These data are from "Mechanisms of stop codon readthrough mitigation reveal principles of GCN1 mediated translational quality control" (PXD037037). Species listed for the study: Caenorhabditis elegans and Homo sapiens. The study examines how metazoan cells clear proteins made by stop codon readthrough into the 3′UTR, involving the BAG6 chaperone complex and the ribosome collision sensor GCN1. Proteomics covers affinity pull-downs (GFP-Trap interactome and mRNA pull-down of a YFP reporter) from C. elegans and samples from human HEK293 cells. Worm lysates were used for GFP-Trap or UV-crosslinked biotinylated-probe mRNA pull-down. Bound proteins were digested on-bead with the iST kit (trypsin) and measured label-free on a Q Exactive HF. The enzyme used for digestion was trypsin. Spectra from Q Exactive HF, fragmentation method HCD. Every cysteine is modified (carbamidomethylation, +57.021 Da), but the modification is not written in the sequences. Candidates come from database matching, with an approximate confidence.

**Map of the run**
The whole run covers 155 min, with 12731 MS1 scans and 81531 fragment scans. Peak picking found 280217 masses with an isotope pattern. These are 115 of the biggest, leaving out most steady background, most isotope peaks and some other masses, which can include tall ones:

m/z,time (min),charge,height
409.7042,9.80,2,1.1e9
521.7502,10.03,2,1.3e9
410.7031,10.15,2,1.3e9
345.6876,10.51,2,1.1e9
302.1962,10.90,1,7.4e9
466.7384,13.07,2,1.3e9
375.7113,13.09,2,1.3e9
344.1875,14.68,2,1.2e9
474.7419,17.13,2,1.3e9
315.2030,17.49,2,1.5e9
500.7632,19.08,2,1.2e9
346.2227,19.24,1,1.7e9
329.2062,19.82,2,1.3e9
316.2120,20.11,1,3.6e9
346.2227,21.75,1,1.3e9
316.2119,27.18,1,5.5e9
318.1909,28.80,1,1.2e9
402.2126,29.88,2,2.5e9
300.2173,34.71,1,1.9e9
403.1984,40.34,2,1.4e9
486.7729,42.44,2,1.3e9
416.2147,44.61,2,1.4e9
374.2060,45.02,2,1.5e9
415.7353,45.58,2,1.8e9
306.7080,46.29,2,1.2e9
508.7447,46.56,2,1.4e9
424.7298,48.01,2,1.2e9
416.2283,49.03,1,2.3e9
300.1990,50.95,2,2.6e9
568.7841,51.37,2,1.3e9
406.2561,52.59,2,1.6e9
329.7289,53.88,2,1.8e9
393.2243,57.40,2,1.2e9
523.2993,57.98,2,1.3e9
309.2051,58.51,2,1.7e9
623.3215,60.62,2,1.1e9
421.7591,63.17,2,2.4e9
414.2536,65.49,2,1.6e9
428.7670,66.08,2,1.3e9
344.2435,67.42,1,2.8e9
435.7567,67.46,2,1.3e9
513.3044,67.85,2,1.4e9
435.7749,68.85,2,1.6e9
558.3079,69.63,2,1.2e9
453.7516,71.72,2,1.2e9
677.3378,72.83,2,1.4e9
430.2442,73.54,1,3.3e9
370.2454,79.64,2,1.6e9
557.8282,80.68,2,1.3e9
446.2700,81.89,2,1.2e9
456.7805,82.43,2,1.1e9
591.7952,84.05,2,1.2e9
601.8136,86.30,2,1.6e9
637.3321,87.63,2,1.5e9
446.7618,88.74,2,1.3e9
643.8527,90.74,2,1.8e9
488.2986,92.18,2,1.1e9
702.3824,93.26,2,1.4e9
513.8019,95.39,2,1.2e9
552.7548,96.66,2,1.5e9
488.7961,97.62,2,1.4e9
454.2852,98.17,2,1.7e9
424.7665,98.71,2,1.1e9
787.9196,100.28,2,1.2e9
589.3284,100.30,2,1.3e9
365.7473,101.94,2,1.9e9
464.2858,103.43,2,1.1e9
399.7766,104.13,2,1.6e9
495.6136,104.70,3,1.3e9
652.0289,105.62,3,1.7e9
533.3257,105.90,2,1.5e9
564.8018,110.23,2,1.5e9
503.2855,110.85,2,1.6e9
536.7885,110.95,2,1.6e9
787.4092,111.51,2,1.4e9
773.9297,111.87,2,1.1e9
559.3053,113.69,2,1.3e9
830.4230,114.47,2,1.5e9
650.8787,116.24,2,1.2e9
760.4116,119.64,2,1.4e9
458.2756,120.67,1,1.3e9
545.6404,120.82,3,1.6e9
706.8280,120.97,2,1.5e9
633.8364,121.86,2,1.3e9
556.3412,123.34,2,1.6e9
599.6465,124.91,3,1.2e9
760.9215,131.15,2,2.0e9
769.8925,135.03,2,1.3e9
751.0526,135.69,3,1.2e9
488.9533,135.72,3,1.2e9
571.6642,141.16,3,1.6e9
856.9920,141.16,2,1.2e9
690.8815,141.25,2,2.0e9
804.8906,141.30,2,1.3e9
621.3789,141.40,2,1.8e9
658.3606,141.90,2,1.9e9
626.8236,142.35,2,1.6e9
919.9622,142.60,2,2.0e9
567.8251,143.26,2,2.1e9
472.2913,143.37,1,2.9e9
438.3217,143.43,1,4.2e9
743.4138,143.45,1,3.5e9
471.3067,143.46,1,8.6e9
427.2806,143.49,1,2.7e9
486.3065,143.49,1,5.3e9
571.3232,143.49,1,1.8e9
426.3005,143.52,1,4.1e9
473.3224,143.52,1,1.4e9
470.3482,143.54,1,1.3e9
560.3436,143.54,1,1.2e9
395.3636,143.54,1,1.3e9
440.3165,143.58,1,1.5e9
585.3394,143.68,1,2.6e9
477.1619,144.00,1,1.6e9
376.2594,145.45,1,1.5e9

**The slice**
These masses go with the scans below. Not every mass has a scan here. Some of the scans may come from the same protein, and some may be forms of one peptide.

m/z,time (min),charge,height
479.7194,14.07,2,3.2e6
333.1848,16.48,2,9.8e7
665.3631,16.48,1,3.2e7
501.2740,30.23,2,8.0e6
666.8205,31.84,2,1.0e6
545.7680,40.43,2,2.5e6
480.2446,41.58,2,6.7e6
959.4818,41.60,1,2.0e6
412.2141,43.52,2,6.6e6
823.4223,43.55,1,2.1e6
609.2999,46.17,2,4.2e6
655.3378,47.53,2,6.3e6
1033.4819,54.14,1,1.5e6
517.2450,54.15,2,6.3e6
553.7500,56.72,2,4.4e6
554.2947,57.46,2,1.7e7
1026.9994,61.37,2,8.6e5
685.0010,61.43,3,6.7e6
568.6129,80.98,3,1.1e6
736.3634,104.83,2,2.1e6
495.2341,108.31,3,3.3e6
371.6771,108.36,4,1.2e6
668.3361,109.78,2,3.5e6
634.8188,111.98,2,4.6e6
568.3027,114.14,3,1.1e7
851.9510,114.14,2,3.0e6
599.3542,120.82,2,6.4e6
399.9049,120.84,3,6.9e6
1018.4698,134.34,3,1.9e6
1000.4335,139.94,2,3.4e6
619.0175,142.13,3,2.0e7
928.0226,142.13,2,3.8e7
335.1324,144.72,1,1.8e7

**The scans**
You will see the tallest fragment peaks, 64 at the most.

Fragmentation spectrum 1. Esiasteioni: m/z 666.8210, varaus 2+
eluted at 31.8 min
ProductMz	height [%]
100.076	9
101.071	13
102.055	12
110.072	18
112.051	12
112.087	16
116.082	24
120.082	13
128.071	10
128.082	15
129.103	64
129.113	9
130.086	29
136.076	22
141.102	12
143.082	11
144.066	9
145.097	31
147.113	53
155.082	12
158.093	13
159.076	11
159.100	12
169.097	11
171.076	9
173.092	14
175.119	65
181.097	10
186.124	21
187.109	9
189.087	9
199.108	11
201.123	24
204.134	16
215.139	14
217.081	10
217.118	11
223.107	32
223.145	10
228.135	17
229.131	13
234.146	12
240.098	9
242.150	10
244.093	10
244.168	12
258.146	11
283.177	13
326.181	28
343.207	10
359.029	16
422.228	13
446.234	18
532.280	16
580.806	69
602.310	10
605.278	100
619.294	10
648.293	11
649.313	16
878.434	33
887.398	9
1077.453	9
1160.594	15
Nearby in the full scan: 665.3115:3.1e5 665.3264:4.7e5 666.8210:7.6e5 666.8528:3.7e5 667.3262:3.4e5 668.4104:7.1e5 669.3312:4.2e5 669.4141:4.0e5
Peak labels: 175.12 is y1, 446.23 is y4, 648.29 is y6, 1077.45 is y9, 887.40 is b7, 158.09 is y1-NH3, 229.13 is y2-NH3, 343.21 is a3, 101.07 is Q immonium, 102.06 is E immonium, 112.09 is R-NH3 immonium, 129.11 is R immonium
Ranking:
1. VRDQWSDEAAR - probable, 90%
Protein: Large ribosomal subunit protein mL51 (mrpl-51, Q22438)

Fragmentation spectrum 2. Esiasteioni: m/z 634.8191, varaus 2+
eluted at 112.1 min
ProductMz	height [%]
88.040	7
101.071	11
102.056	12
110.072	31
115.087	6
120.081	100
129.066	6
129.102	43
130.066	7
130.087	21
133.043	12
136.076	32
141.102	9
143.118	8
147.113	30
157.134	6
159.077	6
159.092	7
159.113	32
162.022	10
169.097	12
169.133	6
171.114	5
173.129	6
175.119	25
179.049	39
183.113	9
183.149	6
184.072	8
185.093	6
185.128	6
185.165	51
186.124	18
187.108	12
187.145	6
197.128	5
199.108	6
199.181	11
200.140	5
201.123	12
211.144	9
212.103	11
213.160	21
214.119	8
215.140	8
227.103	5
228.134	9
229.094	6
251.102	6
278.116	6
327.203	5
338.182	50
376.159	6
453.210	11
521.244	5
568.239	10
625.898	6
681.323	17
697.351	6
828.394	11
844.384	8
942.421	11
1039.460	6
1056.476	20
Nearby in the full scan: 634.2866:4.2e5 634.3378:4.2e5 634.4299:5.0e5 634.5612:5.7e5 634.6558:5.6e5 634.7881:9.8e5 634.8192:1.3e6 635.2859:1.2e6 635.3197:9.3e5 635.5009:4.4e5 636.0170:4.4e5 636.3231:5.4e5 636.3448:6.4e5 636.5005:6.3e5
Peak labels: 175.12 is y1, 338.18 is y2, 453.21 is y3, 568.24 is y4, 681.32 is y5, 828.39 is y6, 1056.48 is y8, 213.16 is b2, 327.20 is b3, 1039.46 is y8-NH3, 185.17 is a2, 200.14 is LN-CO internal, 228.13 is LN internal, 229.09 is NN internal, 376.16 is NNF internal, 88.04 is D immonium, 120.08 is F immonium, 136.08 is Y immonium
Ranking:
1. VLNNFLDDYR - secure, 99%
Protein: UDP-Glucose Glycoprotein glucosylTransferase (uggt-1, Q9GPA0)

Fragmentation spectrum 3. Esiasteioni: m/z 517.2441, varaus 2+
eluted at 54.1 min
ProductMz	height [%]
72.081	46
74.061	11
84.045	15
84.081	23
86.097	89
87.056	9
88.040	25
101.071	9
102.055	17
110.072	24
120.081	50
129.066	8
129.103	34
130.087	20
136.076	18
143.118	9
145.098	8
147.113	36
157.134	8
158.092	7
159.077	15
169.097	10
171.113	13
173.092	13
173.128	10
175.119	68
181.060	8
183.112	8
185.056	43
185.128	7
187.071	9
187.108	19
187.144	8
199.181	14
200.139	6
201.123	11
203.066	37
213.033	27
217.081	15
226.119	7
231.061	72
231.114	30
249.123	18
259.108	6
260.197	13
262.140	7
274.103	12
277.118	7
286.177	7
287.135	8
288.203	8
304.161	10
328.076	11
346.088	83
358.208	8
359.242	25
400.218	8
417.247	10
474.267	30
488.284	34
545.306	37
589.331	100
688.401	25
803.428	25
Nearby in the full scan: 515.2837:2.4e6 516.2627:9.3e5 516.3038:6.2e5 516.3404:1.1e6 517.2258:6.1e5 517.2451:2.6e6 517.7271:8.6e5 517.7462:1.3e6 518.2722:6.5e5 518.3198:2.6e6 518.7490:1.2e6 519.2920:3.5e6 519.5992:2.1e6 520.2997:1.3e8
Peak labels: 175.12 is y1, 304.16 is y2, 417.25 is y3, 488.28 is y4, 589.33 is y5, 688.40 is y6, 803.43 is y7, 231.06 is b2, 346.09 is b3, 158.09 is y1-NH3, 287.14 is y2-NH3, 400.22 is y3-NH3, 328.08 is b3-H2O, 88.04 is a1, 203.07 is a2, 145.10 is TA-CO internal, 157.13 is AL-CO internal, 173.09 is TA internal, 173.13 is VT-CO internal, 183.11 is VT-H2O internal, 185.13 is AL internal, 201.12 is VT internal, 286.18 is TAL internal, 72.08 is V immonium, 74.06 is T immonium, 84.05 is E-H2O immonium, 86.10 is L/I immonium, 102.06 is E immonium
Ranking:
1. DDDVTALER - secure, 98%
Protein: Neuropeptide-like peptide 36 (nlp-36, Q03561)

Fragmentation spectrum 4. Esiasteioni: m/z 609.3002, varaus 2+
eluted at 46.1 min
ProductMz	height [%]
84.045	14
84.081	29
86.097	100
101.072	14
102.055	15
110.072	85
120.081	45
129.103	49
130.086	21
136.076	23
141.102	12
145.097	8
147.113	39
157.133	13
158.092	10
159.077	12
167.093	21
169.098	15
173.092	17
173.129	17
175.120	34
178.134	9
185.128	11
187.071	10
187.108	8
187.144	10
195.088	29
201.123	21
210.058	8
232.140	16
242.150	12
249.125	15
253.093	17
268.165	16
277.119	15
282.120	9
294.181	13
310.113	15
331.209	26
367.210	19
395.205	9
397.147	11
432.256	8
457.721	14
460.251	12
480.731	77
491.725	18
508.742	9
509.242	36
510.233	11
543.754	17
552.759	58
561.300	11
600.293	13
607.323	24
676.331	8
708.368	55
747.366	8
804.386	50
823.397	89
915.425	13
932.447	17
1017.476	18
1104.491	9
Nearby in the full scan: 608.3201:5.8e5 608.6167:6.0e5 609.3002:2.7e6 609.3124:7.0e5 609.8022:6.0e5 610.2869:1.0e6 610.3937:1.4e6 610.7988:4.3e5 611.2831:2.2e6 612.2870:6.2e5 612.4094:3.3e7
Peak labels: 175.12 is y1, 232.14 is y2, 331.21 is y3, 460.25 is y4, 607.32 is y5, 708.37 is y6, 823.40 is y7, 480.73 is y8^2, 1017.48 is y9, 509.24 is y9^2, 552.76 is y10^2, 201.12 is b2, 395.21 is b4, 510.23 is b5, 158.09 is y1-NH3, 543.75 is y10-H2O^2, 173.13 is a2, 367.21 is a4, 600.29 is precursor-H2O^2, 167.09 is GH-CO internal, 195.09 is GH internal, 249.13 is TF internal, 253.09 is HD internal, 277.12 is FE internal, 282.12 is SGH internal, 310.11 is GHD internal, 397.15 is SGHD internal, 84.05 is E-H2O immonium, 86.10 is L/I immonium, 102.06 is E immonium, 110.07 is H immonium, 120.08 is F immonium
Ranking:
1. LSGHDTFEVGR - secure, 99%
Protein: Prolyl 4-hydroxylase subunit alpha-2 (phy-2, Q20065)
Further peaks fit a co-eluting peptide: ATIQGADESGLR/2 at m/z 609.31, with 173.09 is b2, 432.26 is y4, 561.30 is y5, 676.33 is y6, 747.37 is y7, 804.39 is y8, 932.45 is y9

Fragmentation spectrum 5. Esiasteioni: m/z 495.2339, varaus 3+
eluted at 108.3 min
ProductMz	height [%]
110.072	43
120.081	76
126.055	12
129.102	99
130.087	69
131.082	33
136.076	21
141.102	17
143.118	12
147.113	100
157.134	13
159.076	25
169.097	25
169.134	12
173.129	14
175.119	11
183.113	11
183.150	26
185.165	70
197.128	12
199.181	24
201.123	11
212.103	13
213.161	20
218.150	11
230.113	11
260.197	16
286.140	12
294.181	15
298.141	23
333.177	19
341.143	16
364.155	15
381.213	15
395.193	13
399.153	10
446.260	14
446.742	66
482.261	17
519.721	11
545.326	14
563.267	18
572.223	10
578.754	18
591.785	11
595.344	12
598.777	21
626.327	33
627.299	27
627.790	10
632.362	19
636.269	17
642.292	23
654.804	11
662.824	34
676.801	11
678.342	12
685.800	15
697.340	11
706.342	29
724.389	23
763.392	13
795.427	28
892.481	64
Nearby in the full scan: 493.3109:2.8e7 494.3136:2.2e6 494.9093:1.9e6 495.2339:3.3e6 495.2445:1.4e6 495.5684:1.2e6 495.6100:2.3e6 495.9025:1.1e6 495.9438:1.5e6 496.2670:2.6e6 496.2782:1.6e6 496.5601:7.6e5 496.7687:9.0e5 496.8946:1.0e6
Peak labels: 147.11 is y1, 333.18 is y3, 446.26 is y4, 578.75 is y10^2, 636.27 is y11^2, 685.80 is y12^2, 213.16 is b2, 129.10 is y1-H2O, 130.09 is y1-NH3, 519.72 is y9-NH3^2, 676.80 is y12-H2O^2, 185.17 is a2, 286.14 is DIG internal
Ranking:
1. IVDTVDIEDIGEK with a calcium ion in place of two protons (+37.947 Da); the site is not settled - probable, 90%
Protein: Kinesin like protein (klp-17, Q9NL51)

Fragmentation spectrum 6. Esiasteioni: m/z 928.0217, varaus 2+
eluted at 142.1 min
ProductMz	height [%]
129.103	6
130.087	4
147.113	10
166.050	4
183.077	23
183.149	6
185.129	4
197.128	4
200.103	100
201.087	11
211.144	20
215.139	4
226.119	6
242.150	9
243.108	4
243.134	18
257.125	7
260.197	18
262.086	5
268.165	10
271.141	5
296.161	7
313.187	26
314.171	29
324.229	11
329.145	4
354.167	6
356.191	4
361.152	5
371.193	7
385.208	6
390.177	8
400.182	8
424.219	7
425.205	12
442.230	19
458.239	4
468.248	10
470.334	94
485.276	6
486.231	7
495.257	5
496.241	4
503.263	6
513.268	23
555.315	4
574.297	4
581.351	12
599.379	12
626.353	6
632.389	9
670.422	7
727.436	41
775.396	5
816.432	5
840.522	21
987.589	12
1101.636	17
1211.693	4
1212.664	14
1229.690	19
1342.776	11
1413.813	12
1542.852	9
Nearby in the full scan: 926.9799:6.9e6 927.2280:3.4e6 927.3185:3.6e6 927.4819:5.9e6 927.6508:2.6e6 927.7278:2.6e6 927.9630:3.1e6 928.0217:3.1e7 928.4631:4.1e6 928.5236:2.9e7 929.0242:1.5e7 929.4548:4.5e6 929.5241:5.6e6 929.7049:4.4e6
Peak labels: 147.11 is y1, 260.20 is y2, 470.33 is y4, 599.38 is y5, 727.44 is y7, 840.52 is y8, 987.59 is y9, 1101.64 is y10, 1229.69 is y11, 1342.78 is y12, 1413.81 is y13, 1542.85 is y14, 200.10 is b2, 313.19 is b3, 442.23 is b4, 513.27 is b5, 626.35 is b6, 129.10 is y1-H2O, 130.09 is y1-NH3, 1212.66 is y11-NH3, 183.08 is b2-NH3, 296.16 is b3-NH3, 424.22 is b4-H2O, 425.21 is b4-NH3, 495.26 is b5-H2O, 496.24 is b5-NH3, 485.28 is a5, 183.15 is PL-CO internal, 185.13 is AI internal, 201.09 is EA internal, 211.14 is PL internal, 215.14 is IE-CO internal, 242.15 is QI internal, 243.11 is QN internal, 243.13 is IE internal, 314.17 is IEA internal, 324.23 is PLI internal, 356.19 is IQN internal, 371.19 is QIE internal, 390.18 is QNF internal, 503.26 is IQNF internal
Ranking:
1. AQIEAIQNFIGAEPLIK - secure, 99%
Protein: Aspartic protease 4 (asp-4, Q21966)

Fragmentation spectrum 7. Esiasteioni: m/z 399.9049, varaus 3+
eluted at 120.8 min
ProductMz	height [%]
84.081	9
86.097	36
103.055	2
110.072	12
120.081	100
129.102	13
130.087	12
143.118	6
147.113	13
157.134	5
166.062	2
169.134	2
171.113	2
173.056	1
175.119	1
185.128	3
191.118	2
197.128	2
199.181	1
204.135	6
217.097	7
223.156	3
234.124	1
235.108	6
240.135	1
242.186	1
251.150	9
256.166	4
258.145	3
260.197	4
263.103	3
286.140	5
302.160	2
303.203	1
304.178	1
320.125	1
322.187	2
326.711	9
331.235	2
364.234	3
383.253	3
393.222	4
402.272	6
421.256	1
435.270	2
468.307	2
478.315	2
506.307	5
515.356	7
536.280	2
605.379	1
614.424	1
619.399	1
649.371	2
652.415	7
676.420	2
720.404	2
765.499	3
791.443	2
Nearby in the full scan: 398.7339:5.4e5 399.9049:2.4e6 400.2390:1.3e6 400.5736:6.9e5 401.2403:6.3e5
Peak labels: 147.11 is y1, 260.20 is y2, 331.24 is y3, 402.27 is y4, 515.36 is y5, 652.42 is y6, 326.71 is y6^2, 765.50 is y7, 383.25 is y7^2, 468.31 is y9^2, 263.10 is b2, 320.13 is b3, 129.10 is y1-H2O, 130.09 is y1-NH3, 242.19 is y2-H2O, 235.11 is a2, 143.12 is GI-CO internal, 157.13 is LA-CO internal, 171.11 is GI internal, 173.06 is DG internal, 185.13 is LA internal, 223.16 is IH-CO internal, 251.15 is IH internal, 256.17 is LAA internal, 286.14 is DGI internal, 322.19 is HLA internal, 364.23 is IIH internal, 393.22 is HLAA internal, 421.26 is GIIH internal, 435.27 is IHLA internal, 84.08 is K-NH3 immonium, 86.10 is L/I immonium, 110.07 is H immonium, 120.08 is F immonium
Ranking:
1. FDGIIHLAALK - secure, 99%
Protein: UDP-glucose 4-epimerase (gale-1, Q564Q1)

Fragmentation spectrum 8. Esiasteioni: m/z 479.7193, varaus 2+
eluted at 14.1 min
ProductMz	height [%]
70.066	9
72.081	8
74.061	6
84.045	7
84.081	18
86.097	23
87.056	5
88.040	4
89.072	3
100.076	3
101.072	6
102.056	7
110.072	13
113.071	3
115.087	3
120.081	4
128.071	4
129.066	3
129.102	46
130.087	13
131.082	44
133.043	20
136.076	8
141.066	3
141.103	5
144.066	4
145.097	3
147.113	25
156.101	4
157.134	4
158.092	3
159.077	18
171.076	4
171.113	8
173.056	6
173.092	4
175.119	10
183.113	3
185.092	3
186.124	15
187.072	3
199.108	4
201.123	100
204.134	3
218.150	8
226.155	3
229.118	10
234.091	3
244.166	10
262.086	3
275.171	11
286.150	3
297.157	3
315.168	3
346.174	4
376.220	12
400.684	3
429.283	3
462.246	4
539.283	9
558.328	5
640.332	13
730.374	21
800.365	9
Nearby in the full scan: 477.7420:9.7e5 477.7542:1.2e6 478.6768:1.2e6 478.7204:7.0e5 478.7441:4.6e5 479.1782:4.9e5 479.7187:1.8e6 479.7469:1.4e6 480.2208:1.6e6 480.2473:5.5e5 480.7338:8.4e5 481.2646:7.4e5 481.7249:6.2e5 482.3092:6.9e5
Peak labels: 147.11 is y1, 218.15 is y2, 275.17 is y3, 376.22 is y4, 539.28 is y5, 640.33 is y6, 800.37 is y7, 400.68 is y7^2, 159.08 is b2, 129.10 is y1-H2O, 130.09 is y1-NH3, 201.12 is y2-NH3, 141.07 is b2-H2O, 131.08 is a2, 101.07 is GA-CO internal, 129.07 is GA internal, 234.09 is CT-CO internal, 262.09 is CT internal, 74.06 is T immonium, 84.08 is K-NH3 immonium, 133.04 is C(cam) immonium, 136.08 is Y immonium
Ranking:
1. SACTYTGAK - secure, 99%
Protein: GMP reductase (gmpr-1, O16294)

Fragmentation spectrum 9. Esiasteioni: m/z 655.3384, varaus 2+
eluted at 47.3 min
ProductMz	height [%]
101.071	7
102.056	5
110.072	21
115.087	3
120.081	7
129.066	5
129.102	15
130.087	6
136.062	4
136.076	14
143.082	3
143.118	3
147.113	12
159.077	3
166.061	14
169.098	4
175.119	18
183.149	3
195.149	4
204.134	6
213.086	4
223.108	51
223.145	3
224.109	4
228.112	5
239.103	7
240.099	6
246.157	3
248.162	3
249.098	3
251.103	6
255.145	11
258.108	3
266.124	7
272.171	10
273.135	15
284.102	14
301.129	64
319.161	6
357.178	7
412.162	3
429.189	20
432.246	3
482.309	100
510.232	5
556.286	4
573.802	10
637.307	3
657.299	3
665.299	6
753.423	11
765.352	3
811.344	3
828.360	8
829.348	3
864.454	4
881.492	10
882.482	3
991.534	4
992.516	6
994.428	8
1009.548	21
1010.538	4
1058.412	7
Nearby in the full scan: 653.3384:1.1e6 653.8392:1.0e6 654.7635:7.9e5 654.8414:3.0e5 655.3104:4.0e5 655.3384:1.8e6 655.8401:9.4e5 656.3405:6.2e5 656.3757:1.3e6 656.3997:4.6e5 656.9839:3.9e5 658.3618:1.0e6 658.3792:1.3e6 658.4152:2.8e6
Peak labels: 175.12 is y1, 272.17 is y2, 482.31 is y4, 753.42 is y7, 881.49 is y8, 1009.55 is y9, 573.80 is y10^2, 301.13 is b2, 429.19 is b3, 357.18 is b6^2, 828.36 is b7, 255.15 is y2-NH3, 864.45 is y8-NH3, 432.25 is y8-H2O^2, 991.53 is y9-H2O, 992.52 is y9-NH3, 412.16 is b3-NH3, 811.34 is b7-NH3, 273.14 is a2, 213.09 is DP internal, 266.12 is HQ internal, 101.07 is Q immonium, 110.07 is H immonium, 136.08 is Y immonium
Ranking:
1. YHQQGVDPLPR - secure, 99%
Protein: Large ribosomal subunit protein mL51 (mrpl-51, Q22438)

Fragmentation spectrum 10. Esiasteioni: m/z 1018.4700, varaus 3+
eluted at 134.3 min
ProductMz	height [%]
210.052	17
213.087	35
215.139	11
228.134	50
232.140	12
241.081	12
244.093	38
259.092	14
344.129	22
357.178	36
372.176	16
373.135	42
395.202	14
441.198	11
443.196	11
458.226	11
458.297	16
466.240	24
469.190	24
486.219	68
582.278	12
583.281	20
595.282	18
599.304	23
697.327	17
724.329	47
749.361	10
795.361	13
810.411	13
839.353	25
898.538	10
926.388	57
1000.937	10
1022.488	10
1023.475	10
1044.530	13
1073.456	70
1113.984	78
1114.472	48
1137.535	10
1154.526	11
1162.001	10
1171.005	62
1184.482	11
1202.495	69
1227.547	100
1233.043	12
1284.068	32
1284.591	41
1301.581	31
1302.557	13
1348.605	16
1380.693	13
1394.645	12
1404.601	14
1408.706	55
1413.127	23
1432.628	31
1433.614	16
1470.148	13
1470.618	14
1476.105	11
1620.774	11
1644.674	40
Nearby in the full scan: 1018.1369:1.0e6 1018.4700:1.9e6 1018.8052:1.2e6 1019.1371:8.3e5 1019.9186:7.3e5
Peak labels: 232.14 is y2, 395.20 is y3, 466.24 is y4, 595.28 is y5, 724.33 is y6, 839.35 is y7, 926.39 is y8, 1073.46 is y9, 1202.50 is y10, 1301.58 is y11, 1644.67 is y14, 1000.94 is y17^2, 1113.98 is y19^2, 1171.01 is y20^2, 1227.55 is y21^2, 1348.61 is y23^2, 1413.13 is y24^2, 1470.15 is y25^2, 228.13 is b2, 357.18 is b3, 486.22 is b4, 599.30 is b5, 1408.71 is b12, 1620.77 is b14, 1184.48 is y10-H2O, 1162.00 is y20-H2O^2, 1404.60 is y24-NH3^2, 469.19 is b4-NH3, 582.28 is b5-NH3, 458.23 is a4, 213.09 is PD internal, 241.08 is EE-H2O internal, 244.09 is NE internal, 259.09 is EE internal, 344.13 is PDM internal, 372.18 is EEI internal, 373.14 is NEE internal, 443.20 is PDMV internal, 583.28 is PERAE internal
Ranking:
1. INEEIINPERAEPDMVEFSDEEAYGR picked at isotope +1 - secure, 99%
Protein: Matrin-type domain-containing protein (prp-9, Q22469)

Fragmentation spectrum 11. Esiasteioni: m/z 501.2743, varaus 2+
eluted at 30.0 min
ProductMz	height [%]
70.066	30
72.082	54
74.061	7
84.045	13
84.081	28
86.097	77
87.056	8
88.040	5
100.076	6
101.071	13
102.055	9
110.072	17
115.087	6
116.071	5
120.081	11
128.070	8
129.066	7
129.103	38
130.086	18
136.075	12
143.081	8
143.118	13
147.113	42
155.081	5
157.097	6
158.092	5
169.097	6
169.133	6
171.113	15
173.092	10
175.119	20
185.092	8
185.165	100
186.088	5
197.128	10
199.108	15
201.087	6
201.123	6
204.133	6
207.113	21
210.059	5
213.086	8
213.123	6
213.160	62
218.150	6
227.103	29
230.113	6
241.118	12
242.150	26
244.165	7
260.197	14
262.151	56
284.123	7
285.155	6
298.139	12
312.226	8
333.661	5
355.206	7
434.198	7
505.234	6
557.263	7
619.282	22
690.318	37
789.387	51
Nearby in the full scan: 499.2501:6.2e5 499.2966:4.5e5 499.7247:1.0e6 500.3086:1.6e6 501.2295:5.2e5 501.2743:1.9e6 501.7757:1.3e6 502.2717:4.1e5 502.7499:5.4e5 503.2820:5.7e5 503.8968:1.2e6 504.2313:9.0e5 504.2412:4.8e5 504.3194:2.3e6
Peak labels: 175.12 is y1, 262.15 is y2, 434.20 is y4, 505.23 is y5, 619.28 is y6, 690.32 is y7, 789.39 is y8, 213.16 is b2, 312.23 is b3, 158.09 is y1-NH3, 185.17 is a2, 101.07 is AG-CO internal, 129.07 is AG internal, 143.12 is VA-CO internal, 171.11 is VA internal, 186.09 is AN internal, 285.16 is VAN internal, 72.08 is V immonium, 86.10 is L/I immonium, 87.06 is N immonium, 88.04 is D immonium
Ranking:
1. VIVANAGDSR - secure, 99%
Protein: Protein phosphatase ppm-1.G (ppm-1.G, P49595)

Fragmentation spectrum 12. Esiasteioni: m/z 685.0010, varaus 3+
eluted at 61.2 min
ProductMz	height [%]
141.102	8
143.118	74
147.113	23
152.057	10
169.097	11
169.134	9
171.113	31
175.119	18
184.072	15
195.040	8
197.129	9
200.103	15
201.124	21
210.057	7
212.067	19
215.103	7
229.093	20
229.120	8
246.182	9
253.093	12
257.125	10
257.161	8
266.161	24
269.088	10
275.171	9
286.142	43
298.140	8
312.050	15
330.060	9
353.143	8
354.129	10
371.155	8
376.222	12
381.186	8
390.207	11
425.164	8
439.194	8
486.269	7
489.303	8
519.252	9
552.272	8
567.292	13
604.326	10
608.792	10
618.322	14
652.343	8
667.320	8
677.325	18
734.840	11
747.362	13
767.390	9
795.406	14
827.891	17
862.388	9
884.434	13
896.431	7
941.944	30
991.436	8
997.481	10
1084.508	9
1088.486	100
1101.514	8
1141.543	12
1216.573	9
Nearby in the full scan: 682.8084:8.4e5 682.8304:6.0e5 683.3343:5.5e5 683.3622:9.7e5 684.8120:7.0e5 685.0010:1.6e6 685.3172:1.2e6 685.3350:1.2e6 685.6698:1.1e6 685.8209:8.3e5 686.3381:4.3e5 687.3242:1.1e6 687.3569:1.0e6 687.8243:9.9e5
Peak labels: 175.12 is y1, 390.21 is y3, 519.25 is y4, 618.32 is y5, 747.36 is y6, 862.39 is y7, 991.44 is y8, 1088.49 is y9, 1216.57 is y10, 608.79 is y10^2, 677.33 is y11^2, 734.84 is y12^2, 827.89 is y14^2, 884.43 is y15^2, 941.94 is y16^2, 171.11 is b2, 286.14 is b3, 143.12 is a2, 201.12 is LS internal, 215.10 is VD internal, 229.12 is DL internal, 253.09 is DH internal, 266.16 is HK internal, 381.19 is DHK internal, 439.19 is SVDH internal
Ranking:
1. AVDLSVDHKPEDEVETNR - secure, 99%
Protein: Protein phosphatase ppm-1.G (ppm-1.G, P49595)

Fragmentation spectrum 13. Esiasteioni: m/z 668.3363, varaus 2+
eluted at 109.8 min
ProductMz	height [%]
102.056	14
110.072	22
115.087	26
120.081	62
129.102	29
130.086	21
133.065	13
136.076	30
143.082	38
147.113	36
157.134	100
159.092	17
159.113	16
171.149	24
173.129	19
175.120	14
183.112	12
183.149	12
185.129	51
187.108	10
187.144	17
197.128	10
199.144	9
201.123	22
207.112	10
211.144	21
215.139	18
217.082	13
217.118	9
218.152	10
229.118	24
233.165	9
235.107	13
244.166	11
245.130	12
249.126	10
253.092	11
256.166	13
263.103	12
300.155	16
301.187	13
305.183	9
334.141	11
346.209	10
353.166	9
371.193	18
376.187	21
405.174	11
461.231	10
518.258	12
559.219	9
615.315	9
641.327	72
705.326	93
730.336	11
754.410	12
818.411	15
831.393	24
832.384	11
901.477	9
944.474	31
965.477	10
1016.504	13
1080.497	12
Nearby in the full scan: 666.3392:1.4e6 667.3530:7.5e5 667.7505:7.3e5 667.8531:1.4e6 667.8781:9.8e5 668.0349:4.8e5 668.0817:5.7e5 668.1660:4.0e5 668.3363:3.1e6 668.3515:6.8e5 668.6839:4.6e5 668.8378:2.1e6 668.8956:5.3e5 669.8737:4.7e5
Peak labels: 147.11 is y1, 218.15 is y2, 346.21 is y3, 461.23 is y4, 705.33 is y6, 353.17 is y6^2, 818.41 is y7, 965.48 is y8, 1080.50 is y9, 143.08 is b2, 256.17 is b3, 371.19 is b4, 518.26 is b5, 129.10 is y1-H2O, 130.09 is y1-NH3, 201.12 is y2-NH3, 641.33 is y6-CH4SO, 754.41 is y7-CH4SO, 901.48 is y8-CH4SO, 1016.50 is y9-CH4SO, 115.09 is a2, 300.16 is ALD internal, 376.19 is LDF internal, 559.22 is PM(ox)DQA internal, 120.08 is F immonium
Ranking:
1. AALDFLPM(ox)DQAK - secure, 99%
Protein: UDP-Glucose Glycoprotein glucosylTransferase (uggt-1, Q9GPA0)

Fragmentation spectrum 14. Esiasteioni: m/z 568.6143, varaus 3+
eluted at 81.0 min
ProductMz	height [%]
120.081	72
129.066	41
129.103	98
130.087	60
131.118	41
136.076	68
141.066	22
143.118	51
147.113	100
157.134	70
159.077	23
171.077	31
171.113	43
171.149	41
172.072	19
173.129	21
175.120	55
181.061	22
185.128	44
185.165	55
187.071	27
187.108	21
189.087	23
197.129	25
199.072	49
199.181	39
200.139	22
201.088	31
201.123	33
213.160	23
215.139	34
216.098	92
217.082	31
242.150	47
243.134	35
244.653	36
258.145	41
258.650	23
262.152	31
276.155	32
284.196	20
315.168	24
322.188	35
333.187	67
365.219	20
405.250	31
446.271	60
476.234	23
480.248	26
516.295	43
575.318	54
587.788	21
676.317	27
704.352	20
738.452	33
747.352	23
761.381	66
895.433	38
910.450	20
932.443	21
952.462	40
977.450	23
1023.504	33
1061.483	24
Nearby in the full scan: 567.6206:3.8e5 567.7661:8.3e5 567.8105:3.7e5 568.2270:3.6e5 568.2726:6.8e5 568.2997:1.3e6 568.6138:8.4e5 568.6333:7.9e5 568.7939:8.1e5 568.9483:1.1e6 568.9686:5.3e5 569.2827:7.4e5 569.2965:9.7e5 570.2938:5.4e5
Peak labels: 147.11 is y1, 276.16 is y2, 480.25 is y4, 932.44 is y8, 1061.48 is y9, 587.79 is y10^2, 216.10 is b2, 129.10 is y1-H2O, 130.09 is y1-NH3, 258.15 is y2-H2O, 315.17 is y3-H2O, 575.32 is y5-H2O, 199.07 is b2-NH3, 120.08 is F immonium
Ranking:
1. TNSQVLESDHIFGEK - secure, 99%
Protein: UDP-Glucose Glycoprotein glucosylTransferase (uggt-1, Q9GPA0)

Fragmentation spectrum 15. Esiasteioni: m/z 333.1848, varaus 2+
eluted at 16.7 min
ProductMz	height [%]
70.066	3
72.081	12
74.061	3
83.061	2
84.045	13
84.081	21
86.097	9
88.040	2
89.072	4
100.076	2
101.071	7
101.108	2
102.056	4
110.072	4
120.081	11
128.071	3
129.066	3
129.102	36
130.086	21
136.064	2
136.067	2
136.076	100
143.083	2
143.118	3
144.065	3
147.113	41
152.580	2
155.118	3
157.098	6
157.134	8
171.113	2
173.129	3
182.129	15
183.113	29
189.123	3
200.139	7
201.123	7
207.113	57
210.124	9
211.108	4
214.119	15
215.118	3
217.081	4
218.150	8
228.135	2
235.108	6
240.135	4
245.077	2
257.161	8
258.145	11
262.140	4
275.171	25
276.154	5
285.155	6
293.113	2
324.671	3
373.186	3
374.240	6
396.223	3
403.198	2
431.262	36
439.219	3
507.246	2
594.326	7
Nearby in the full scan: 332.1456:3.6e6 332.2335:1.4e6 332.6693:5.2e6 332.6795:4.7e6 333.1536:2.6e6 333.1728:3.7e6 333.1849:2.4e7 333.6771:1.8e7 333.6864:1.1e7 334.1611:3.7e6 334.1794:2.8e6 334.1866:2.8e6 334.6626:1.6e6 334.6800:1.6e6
Peak labels: 147.11 is y1, 218.15 is y2, 275.17 is y3, 374.24 is y4, 431.26 is y5, 594.33 is y6, 235.11 is b2, 129.10 is y1-H2O, 130.09 is y1-NH3, 200.14 is y2-H2O, 201.12 is y2-NH3, 257.16 is y3-H2O, 258.15 is y3-NH3, 373.19 is b4-H2O, 207.11 is a2, 324.67 is precursor-NH3^2, 101.07 is GA-CO internal, 129.07 is GA internal, 157.10 is GV internal, 214.12 is GVG internal, 228.14 is VGA internal, 285.16 is GVGA internal, 72.08 is V immonium, 84.08 is K-NH3 immonium, 101.11 is K immonium, 136.08 is Y immonium
Ranking:
1. AYGVGAK - secure, 99%
Protein: F-ATPase gamma subunit (CELE_Y69A2AR.18, Q95XJ0)

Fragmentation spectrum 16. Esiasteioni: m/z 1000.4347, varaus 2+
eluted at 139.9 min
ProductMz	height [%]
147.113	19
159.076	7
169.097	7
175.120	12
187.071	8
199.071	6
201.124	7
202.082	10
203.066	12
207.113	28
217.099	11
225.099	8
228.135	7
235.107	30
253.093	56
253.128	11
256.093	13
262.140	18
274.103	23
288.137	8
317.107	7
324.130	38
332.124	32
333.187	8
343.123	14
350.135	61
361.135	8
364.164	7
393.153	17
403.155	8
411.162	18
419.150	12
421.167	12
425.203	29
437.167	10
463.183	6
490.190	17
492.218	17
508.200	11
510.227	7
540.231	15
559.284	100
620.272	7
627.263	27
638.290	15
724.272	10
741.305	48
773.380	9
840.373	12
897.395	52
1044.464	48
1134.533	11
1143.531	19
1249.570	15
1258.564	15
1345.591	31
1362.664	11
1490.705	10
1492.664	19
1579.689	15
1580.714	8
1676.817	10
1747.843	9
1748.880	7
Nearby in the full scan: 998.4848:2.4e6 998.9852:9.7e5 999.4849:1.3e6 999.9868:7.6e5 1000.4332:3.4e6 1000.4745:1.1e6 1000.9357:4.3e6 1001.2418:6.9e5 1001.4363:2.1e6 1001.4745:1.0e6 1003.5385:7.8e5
Peak labels: 147.11 is y1, 262.14 is y2, 425.20 is y3, 540.23 is y4, 627.26 is y5, 741.31 is y6, 840.37 is y7, 897.40 is y8, 1044.46 is y9, 1143.53 is y10, 1258.56 is y11, 1345.59 is y12, 1492.66 is y13, 1579.69 is y14, 235.11 is b2, 350.14 is b3, 421.17 is b4, 508.20 is b5, 724.27 is y6-NH3, 217.10 is b2-H2O, 332.12 is b3-H2O, 490.19 is b5-H2O, 207.11 is a2, 159.08 is AS internal, 187.07 is DA internal, 202.08 is NS internal, 203.07 is SD internal, 256.09 is SDA-H2O internal, 274.10 is SDA internal, 317.11 is NSD internal, 361.14 is SDAS internal, 437.17 is SFSD internal
Ranking:
1. FSDASFSDVFGVNSDYDK - secure, 99%
Protein: UDP-Glucose Glycoprotein glucosylTransferase (uggt-1, Q9GPA0)

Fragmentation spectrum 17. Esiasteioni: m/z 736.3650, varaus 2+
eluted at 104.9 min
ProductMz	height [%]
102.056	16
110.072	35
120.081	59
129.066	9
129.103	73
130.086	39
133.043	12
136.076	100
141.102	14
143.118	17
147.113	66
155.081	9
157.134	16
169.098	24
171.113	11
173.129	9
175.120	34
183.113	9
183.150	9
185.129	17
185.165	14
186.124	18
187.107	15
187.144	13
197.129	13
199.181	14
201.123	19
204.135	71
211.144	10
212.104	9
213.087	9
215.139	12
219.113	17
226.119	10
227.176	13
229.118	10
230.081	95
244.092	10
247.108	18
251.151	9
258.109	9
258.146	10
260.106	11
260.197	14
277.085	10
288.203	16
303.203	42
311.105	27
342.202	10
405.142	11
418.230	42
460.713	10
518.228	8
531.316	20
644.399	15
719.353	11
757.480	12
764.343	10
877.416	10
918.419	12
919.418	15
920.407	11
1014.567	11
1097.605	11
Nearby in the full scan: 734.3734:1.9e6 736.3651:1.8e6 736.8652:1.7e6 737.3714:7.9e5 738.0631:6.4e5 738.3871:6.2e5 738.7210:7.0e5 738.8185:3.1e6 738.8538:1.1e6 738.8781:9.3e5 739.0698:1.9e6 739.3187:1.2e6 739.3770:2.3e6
Peak labels: 147.11 is y1, 204.14 is y2, 303.20 is y3, 418.23 is y4, 531.32 is y5, 644.40 is y6, 757.48 is y7, 311.11 is b2, 129.10 is y1-H2O, 130.09 is y1-NH3, 186.12 is y2-H2O, 187.11 is y2-NH3, 247.11 is b2-CH4SO, 877.42 is b7-CH4SO, 342.20 is LID internal, 405.14 is M(ox)EQ internal, 518.23 is M(ox)EQI internal, 102.06 is E immonium, 136.08 is Y immonium
Ranking:
1. YM(ox)M(ox)EQILIDVGK - secure, 99%
Protein: UDP-glucose 4-epimerase (gale-1, Q564Q1)

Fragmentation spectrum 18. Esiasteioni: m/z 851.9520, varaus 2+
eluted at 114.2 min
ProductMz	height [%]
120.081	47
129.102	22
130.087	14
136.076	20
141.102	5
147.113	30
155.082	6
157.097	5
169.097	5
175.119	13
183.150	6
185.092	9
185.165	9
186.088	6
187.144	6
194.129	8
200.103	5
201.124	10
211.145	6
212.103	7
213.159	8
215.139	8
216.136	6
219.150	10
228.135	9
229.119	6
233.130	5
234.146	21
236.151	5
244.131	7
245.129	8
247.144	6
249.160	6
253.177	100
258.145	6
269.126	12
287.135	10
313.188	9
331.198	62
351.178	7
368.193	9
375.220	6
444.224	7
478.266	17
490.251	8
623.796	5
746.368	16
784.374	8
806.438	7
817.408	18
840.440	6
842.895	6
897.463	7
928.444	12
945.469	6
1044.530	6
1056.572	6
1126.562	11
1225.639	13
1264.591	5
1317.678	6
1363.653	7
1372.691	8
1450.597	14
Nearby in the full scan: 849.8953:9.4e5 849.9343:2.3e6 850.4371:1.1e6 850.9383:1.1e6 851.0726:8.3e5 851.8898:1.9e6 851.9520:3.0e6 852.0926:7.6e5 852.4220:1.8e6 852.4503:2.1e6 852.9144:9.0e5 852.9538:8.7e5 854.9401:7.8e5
Peak labels: 147.11 is y1, 234.15 is y2, 331.20 is y3, 478.27 is y4, 806.44 is y8, 1056.57 is y10, 1317.68 is y12, 186.09 is b3, 287.14 is b4, 784.37 is b8, 897.46 is b9, 1126.56 is b12, 1225.64 is b13, 1372.69 is b14, 129.10 is y1-H2O, 130.09 is y1-NH3, 216.14 is y2-H2O, 313.19 is y3-H2O, 269.13 is b4-H2O, 368.19 is b5-H2O, 157.10 is PS-CO internal, 185.09 is PS internal, 201.12 is TV internal, 219.15 is VF-CO internal, 245.13 is FP internal, 247.14 is VF internal, 120.08 is F immonium
Ranking:
1. GGATVFNHLGTAVFPSK - secure, 99%
Protein: Prolyl 4-hydroxylase subunit alpha-2 (phy-2, Q20065)

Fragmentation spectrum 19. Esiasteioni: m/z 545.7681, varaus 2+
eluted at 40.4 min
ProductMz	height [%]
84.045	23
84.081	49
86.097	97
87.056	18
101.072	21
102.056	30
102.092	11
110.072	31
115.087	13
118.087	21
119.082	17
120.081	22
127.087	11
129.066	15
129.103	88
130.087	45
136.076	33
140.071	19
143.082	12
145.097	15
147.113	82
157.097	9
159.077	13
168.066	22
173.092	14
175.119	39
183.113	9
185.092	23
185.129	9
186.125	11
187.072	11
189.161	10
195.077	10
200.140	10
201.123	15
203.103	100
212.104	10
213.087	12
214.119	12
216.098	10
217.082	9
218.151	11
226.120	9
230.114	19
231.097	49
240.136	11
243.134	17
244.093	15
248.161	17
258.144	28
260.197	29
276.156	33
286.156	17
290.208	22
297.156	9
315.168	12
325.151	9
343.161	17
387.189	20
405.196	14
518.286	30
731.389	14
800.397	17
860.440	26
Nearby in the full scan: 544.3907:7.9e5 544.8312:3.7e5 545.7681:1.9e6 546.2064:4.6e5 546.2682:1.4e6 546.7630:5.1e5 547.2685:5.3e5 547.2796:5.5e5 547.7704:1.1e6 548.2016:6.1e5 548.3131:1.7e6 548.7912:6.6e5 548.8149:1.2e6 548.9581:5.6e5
Peak labels: 147.11 is y1, 276.16 is y2, 405.20 is y3, 518.29 is y4, 731.39 is y6, 860.44 is y7, 231.10 is b2, 129.10 is y1-H2O, 130.09 is y1-NH3, 258.14 is y2-H2O, 387.19 is y3-H2O, 213.09 is b2-H2O, 203.10 is a2, 325.15 is ENV-H2O internal, 343.16 is ENV internal, 84.05 is E-H2O immonium, 84.08 is K-NH3 immonium, 86.10 is L/I immonium, 87.06 is N immonium, 102.06 is E immonium
Ranking:
1. TEENVLEEK - secure, 99%
Protein: Putative pseudouridine synthase B0024.11 (B0024.11, Q17426)

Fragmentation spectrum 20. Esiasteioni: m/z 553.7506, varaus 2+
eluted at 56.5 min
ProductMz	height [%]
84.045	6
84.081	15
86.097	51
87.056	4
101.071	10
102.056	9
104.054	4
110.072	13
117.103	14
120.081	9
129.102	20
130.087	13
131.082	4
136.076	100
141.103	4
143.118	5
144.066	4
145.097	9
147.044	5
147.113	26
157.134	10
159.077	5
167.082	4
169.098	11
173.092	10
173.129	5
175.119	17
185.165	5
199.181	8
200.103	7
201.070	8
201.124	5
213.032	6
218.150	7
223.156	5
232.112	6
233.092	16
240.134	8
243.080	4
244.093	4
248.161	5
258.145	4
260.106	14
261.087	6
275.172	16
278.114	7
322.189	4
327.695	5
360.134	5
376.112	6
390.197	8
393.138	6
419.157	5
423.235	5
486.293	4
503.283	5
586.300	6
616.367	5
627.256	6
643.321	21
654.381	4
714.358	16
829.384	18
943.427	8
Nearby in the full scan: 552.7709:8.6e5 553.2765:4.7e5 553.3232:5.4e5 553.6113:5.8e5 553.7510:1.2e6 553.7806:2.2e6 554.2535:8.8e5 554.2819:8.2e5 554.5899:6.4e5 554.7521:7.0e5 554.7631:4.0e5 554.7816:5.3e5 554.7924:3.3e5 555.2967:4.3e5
Peak labels: 175.12 is y1, 322.19 is y2, 423.24 is y3, 586.30 is y4, 643.32 is y5, 714.36 is y6, 829.38 is y7, 943.43 is y8, 278.11 is b2, 393.14 is b3, 260.11 is b2-H2O, 261.09 is b2-NH3, 376.11 is b3-NH3, 244.09 is DAG internal, 87.06 is N immonium, 120.08 is F immonium, 136.08 is Y immonium
Ranking:
1. YNDAGYTFR - secure, 99%
Protein: Large ribosomal subunit protein mL51 (mrpl-51, Q22438)

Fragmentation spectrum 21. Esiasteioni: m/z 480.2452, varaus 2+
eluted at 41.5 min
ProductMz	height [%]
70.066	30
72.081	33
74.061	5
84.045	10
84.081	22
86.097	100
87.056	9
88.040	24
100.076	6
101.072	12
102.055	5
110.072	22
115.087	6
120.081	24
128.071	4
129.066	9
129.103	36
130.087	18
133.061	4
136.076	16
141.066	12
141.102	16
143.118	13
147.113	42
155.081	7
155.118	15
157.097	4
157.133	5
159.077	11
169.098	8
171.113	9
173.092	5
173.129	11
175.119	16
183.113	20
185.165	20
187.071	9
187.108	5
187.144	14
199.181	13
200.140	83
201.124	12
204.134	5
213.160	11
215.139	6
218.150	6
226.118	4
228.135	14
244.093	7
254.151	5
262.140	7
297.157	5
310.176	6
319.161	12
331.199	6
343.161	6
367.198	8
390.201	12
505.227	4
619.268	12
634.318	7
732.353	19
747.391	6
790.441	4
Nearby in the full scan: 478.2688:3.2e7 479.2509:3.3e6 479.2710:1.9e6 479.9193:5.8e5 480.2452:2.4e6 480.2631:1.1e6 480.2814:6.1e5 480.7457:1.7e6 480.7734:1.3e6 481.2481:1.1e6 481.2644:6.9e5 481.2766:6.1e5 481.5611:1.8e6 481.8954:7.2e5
Peak labels: 147.11 is y1, 262.14 is y2, 319.16 is y3, 390.20 is y4, 505.23 is y5, 619.27 is y6, 732.35 is y7, 228.14 is b2, 129.10 is y1-H2O, 130.09 is y1-NH3, 87.06 is a1, 200.14 is a2, 244.09 is N(deam)AG internal, 343.16 is LNN(deam) internal, 84.08 is K-NH3 immonium, 86.10 is L/I immonium, 88.04 is D immonium
Ranking:
1. NILNN(deam)AGDK - probable, 90%
2. NILN(deam)NAGDK - outside chance, 5%
Protein: F-ATPase gamma subunit (CELE_Y69A2AR.18, Q95XJ0)

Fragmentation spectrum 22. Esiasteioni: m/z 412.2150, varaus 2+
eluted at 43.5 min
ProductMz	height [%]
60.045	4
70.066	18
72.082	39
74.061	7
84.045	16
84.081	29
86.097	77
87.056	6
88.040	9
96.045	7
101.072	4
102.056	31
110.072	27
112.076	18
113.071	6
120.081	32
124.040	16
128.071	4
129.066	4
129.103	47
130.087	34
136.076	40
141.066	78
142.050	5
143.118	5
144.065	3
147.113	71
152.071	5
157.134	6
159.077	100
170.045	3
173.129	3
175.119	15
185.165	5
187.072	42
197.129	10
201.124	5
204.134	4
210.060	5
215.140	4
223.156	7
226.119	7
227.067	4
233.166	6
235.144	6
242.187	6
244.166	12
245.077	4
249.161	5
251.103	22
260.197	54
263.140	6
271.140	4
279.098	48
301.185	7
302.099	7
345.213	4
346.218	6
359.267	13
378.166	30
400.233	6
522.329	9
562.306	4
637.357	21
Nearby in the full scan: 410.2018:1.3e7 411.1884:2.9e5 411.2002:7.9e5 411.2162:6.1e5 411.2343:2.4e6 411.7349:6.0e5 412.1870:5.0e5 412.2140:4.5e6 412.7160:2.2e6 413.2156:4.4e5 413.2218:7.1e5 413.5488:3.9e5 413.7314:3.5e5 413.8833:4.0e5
Peak labels: 147.11 is y1, 260.20 is y2, 359.27 is y3, 522.33 is y4, 637.36 is y5, 187.07 is b2, 302.10 is b3, 129.10 is y1-H2O, 130.09 is y1-NH3, 242.19 is y2-H2O, 159.08 is a2, 227.07 is ED-H2O internal, 235.14 is YV-CO internal, 245.08 is ED internal, 251.10 is DY-CO internal, 263.14 is YV internal, 279.10 is DY internal, 378.17 is DYV internal, 72.08 is V immonium, 84.05 is E-H2O immonium, 84.08 is K-NH3 immonium, 86.10 is L/I immonium, 88.04 is D immonium, 102.06 is E immonium, 136.08 is Y immonium
Ranking:
1. GEDYVLK - probable, 95%
Protein: Aspartic protease 4 (asp-4, Q21966)

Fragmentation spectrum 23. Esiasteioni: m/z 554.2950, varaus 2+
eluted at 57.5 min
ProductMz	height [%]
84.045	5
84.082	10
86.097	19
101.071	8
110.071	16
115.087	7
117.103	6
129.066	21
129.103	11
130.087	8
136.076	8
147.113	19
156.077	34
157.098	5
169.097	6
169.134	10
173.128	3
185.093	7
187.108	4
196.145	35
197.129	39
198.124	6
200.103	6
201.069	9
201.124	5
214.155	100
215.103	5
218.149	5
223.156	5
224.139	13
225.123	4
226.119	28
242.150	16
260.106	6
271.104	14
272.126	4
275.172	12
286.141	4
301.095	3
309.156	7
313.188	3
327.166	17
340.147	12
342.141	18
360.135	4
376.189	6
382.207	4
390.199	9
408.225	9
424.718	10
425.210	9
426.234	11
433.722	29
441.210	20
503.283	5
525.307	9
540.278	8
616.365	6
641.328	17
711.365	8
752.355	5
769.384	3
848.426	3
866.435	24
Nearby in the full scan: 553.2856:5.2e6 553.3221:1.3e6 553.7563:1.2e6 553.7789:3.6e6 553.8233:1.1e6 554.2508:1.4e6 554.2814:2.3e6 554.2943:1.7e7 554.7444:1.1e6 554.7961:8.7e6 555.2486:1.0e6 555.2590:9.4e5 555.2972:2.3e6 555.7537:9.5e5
Peak labels: 156.08 is y1, 271.10 is y2, 342.14 is y3, 441.21 is y4, 540.28 is y5, 641.33 is y6, 769.38 is y7, 866.44 is y8, 433.72 is y8^2, 242.15 is b2, 752.36 is y7-NH3, 376.19 is y7-H2O^2, 848.43 is y8-H2O, 424.72 is y8-H2O^2, 425.21 is y8-NH3^2, 224.14 is b2-H2O, 225.12 is b2-NH3, 101.07 is a1, 214.16 is a2, 173.13 is TV-CO internal, 198.12 is PQ-CO internal, 201.12 is TV internal, 226.12 is PQ internal, 286.14 is VAD internal, 309.16 is PQT-H2O internal, 327.17 is PQT internal, 426.23 is PQTV internal, 84.05 is Q-NH3 immonium, 86.10 is L/I immonium, 110.07 is H immonium
Ranking:
1. QIPQTVVADH - secure, 99%
Protein: Neuropeptide-like peptide 36 (nlp-36, Q03561)

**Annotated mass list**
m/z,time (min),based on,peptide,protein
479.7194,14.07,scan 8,SACTYTGAK,gmpr-1
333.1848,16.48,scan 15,AYGVGAK,F-ATPase gamma subunit (Q95XJ0)
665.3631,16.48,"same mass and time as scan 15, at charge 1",AYGVGAK,F-ATPase gamma subunit (Q95XJ0)
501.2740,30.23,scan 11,VIVANAGDSR,ppm-1.G
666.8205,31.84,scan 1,VRDQWSDEAAR,mrpl-51
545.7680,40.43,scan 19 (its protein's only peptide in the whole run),TEENVLEEK,B0024.11 (rests on one peptide)
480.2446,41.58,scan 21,NILNN(deam)AGDK (site uncertain),F-ATPase gamma subunit (Q95XJ0)
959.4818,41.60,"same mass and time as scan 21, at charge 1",NILNN(deam)AGDK (site uncertain),F-ATPase gamma subunit (Q95XJ0)
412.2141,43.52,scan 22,GEDYVLK,asp-4
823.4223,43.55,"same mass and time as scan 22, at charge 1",GEDYVLK,asp-4
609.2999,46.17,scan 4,LSGHDTFEVGR,phy-2
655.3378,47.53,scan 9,YHQQGVDPLPR,mrpl-51
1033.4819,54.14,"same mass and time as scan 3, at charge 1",DDDVTALER,nlp-36
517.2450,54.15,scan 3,DDDVTALER,nlp-36
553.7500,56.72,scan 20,YNDAGYTFR,mrpl-51
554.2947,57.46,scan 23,QIPQTVVADH,nlp-36
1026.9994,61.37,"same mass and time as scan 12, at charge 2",AVDLSVDHKPEDEVETNR,ppm-1.G
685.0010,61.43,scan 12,AVDLSVDHKPEDEVETNR,ppm-1.G
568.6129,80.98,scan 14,TNSQVLESDHIFGEK,uggt-1
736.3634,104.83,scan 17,YM(ox)M(ox)EQILIDVGK,gale-1
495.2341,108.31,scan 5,"IVDTVDIEDIGEK and a calcium ion in place of two protons (+37.947 Da), position not fixed by the fragments",klp-17
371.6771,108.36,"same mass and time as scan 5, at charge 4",IVDTVDIEDIGEK with a calcium ion in place of two protons (+37.947 Da) (unlocalised),klp-17
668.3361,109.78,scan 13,AALDFLPM(ox)DQAK,uggt-1
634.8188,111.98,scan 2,VLNNFLDDYR,uggt-1
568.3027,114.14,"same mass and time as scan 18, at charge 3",GGATVFNHLGTAVFPSK,phy-2
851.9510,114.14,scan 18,GGATVFNHLGTAVFPSK,phy-2
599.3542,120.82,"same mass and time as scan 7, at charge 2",FDGIIHLAALK,gale-1
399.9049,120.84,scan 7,FDGIIHLAALK,gale-1
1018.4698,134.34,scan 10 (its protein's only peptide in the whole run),INEEIINPERAEPDMVEFSDEEAYGR picked at isotope +1,prp-9 (rests on one peptide)
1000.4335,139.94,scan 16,FSDASFSDVFGVNSDYDK,uggt-1
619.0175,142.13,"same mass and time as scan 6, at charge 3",AQIEAIQNFIGAEPLIK,asp-4
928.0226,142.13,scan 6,AQIEAIQNFIGAEPLIK,asp-4
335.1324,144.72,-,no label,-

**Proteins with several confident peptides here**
- Scans 1, 9 and 20: 3 peptides of Large ribosomal subunit protein mL51 (mrpl-51, Q22438). These scans cover residues 41-60 and 75-85 of its 199 residues.
- Scans 2, 13, 14 and 16: 4 peptides of UDP-Glucose Glycoprotein glucosylTransferase (uggt-1, Q9GPA0). These scans cover residues 150-164, 532-541, 558-575 and 770-781 of its 1493 residues.
- Scans 3 and 23: 2 peptides of Neuropeptide-like peptide 36 (nlp-36, Q03561). These scans cover residues 43-51 and 73-82 of its 82 residues.
- Scans 4 and 18: 2 peptides of Prolyl 4-hydroxylase subunit alpha-2 (phy-2, Q20065). These scans cover residues 163-173 and 453-469 of its 539 residues.
- Scans 6 and 22: 2 peptides of Aspartic protease 4 (asp-4, Q21966). These scans cover residues 309-325 and 354-360 of its 444 residues.
- Scans 7 and 17: 2 peptides of UDP-glucose 4-epimerase (gale-1, Q564Q1). These scans cover residues 82-92 and 163-174 of its 349 residues.
- Scans 11 and 12: 2 peptides of Protein phosphatase ppm-1.G (ppm-1.G, P49595). These scans cover residues 329-338 and 347-364 of its 491 residues.
- Scans 15 and 21: 2 peptides of F-ATPase gamma subunit (CELE_Y69A2AR.18, Q95XJ0). These scans cover residues 68-74 and 120-128 of its 299 residues.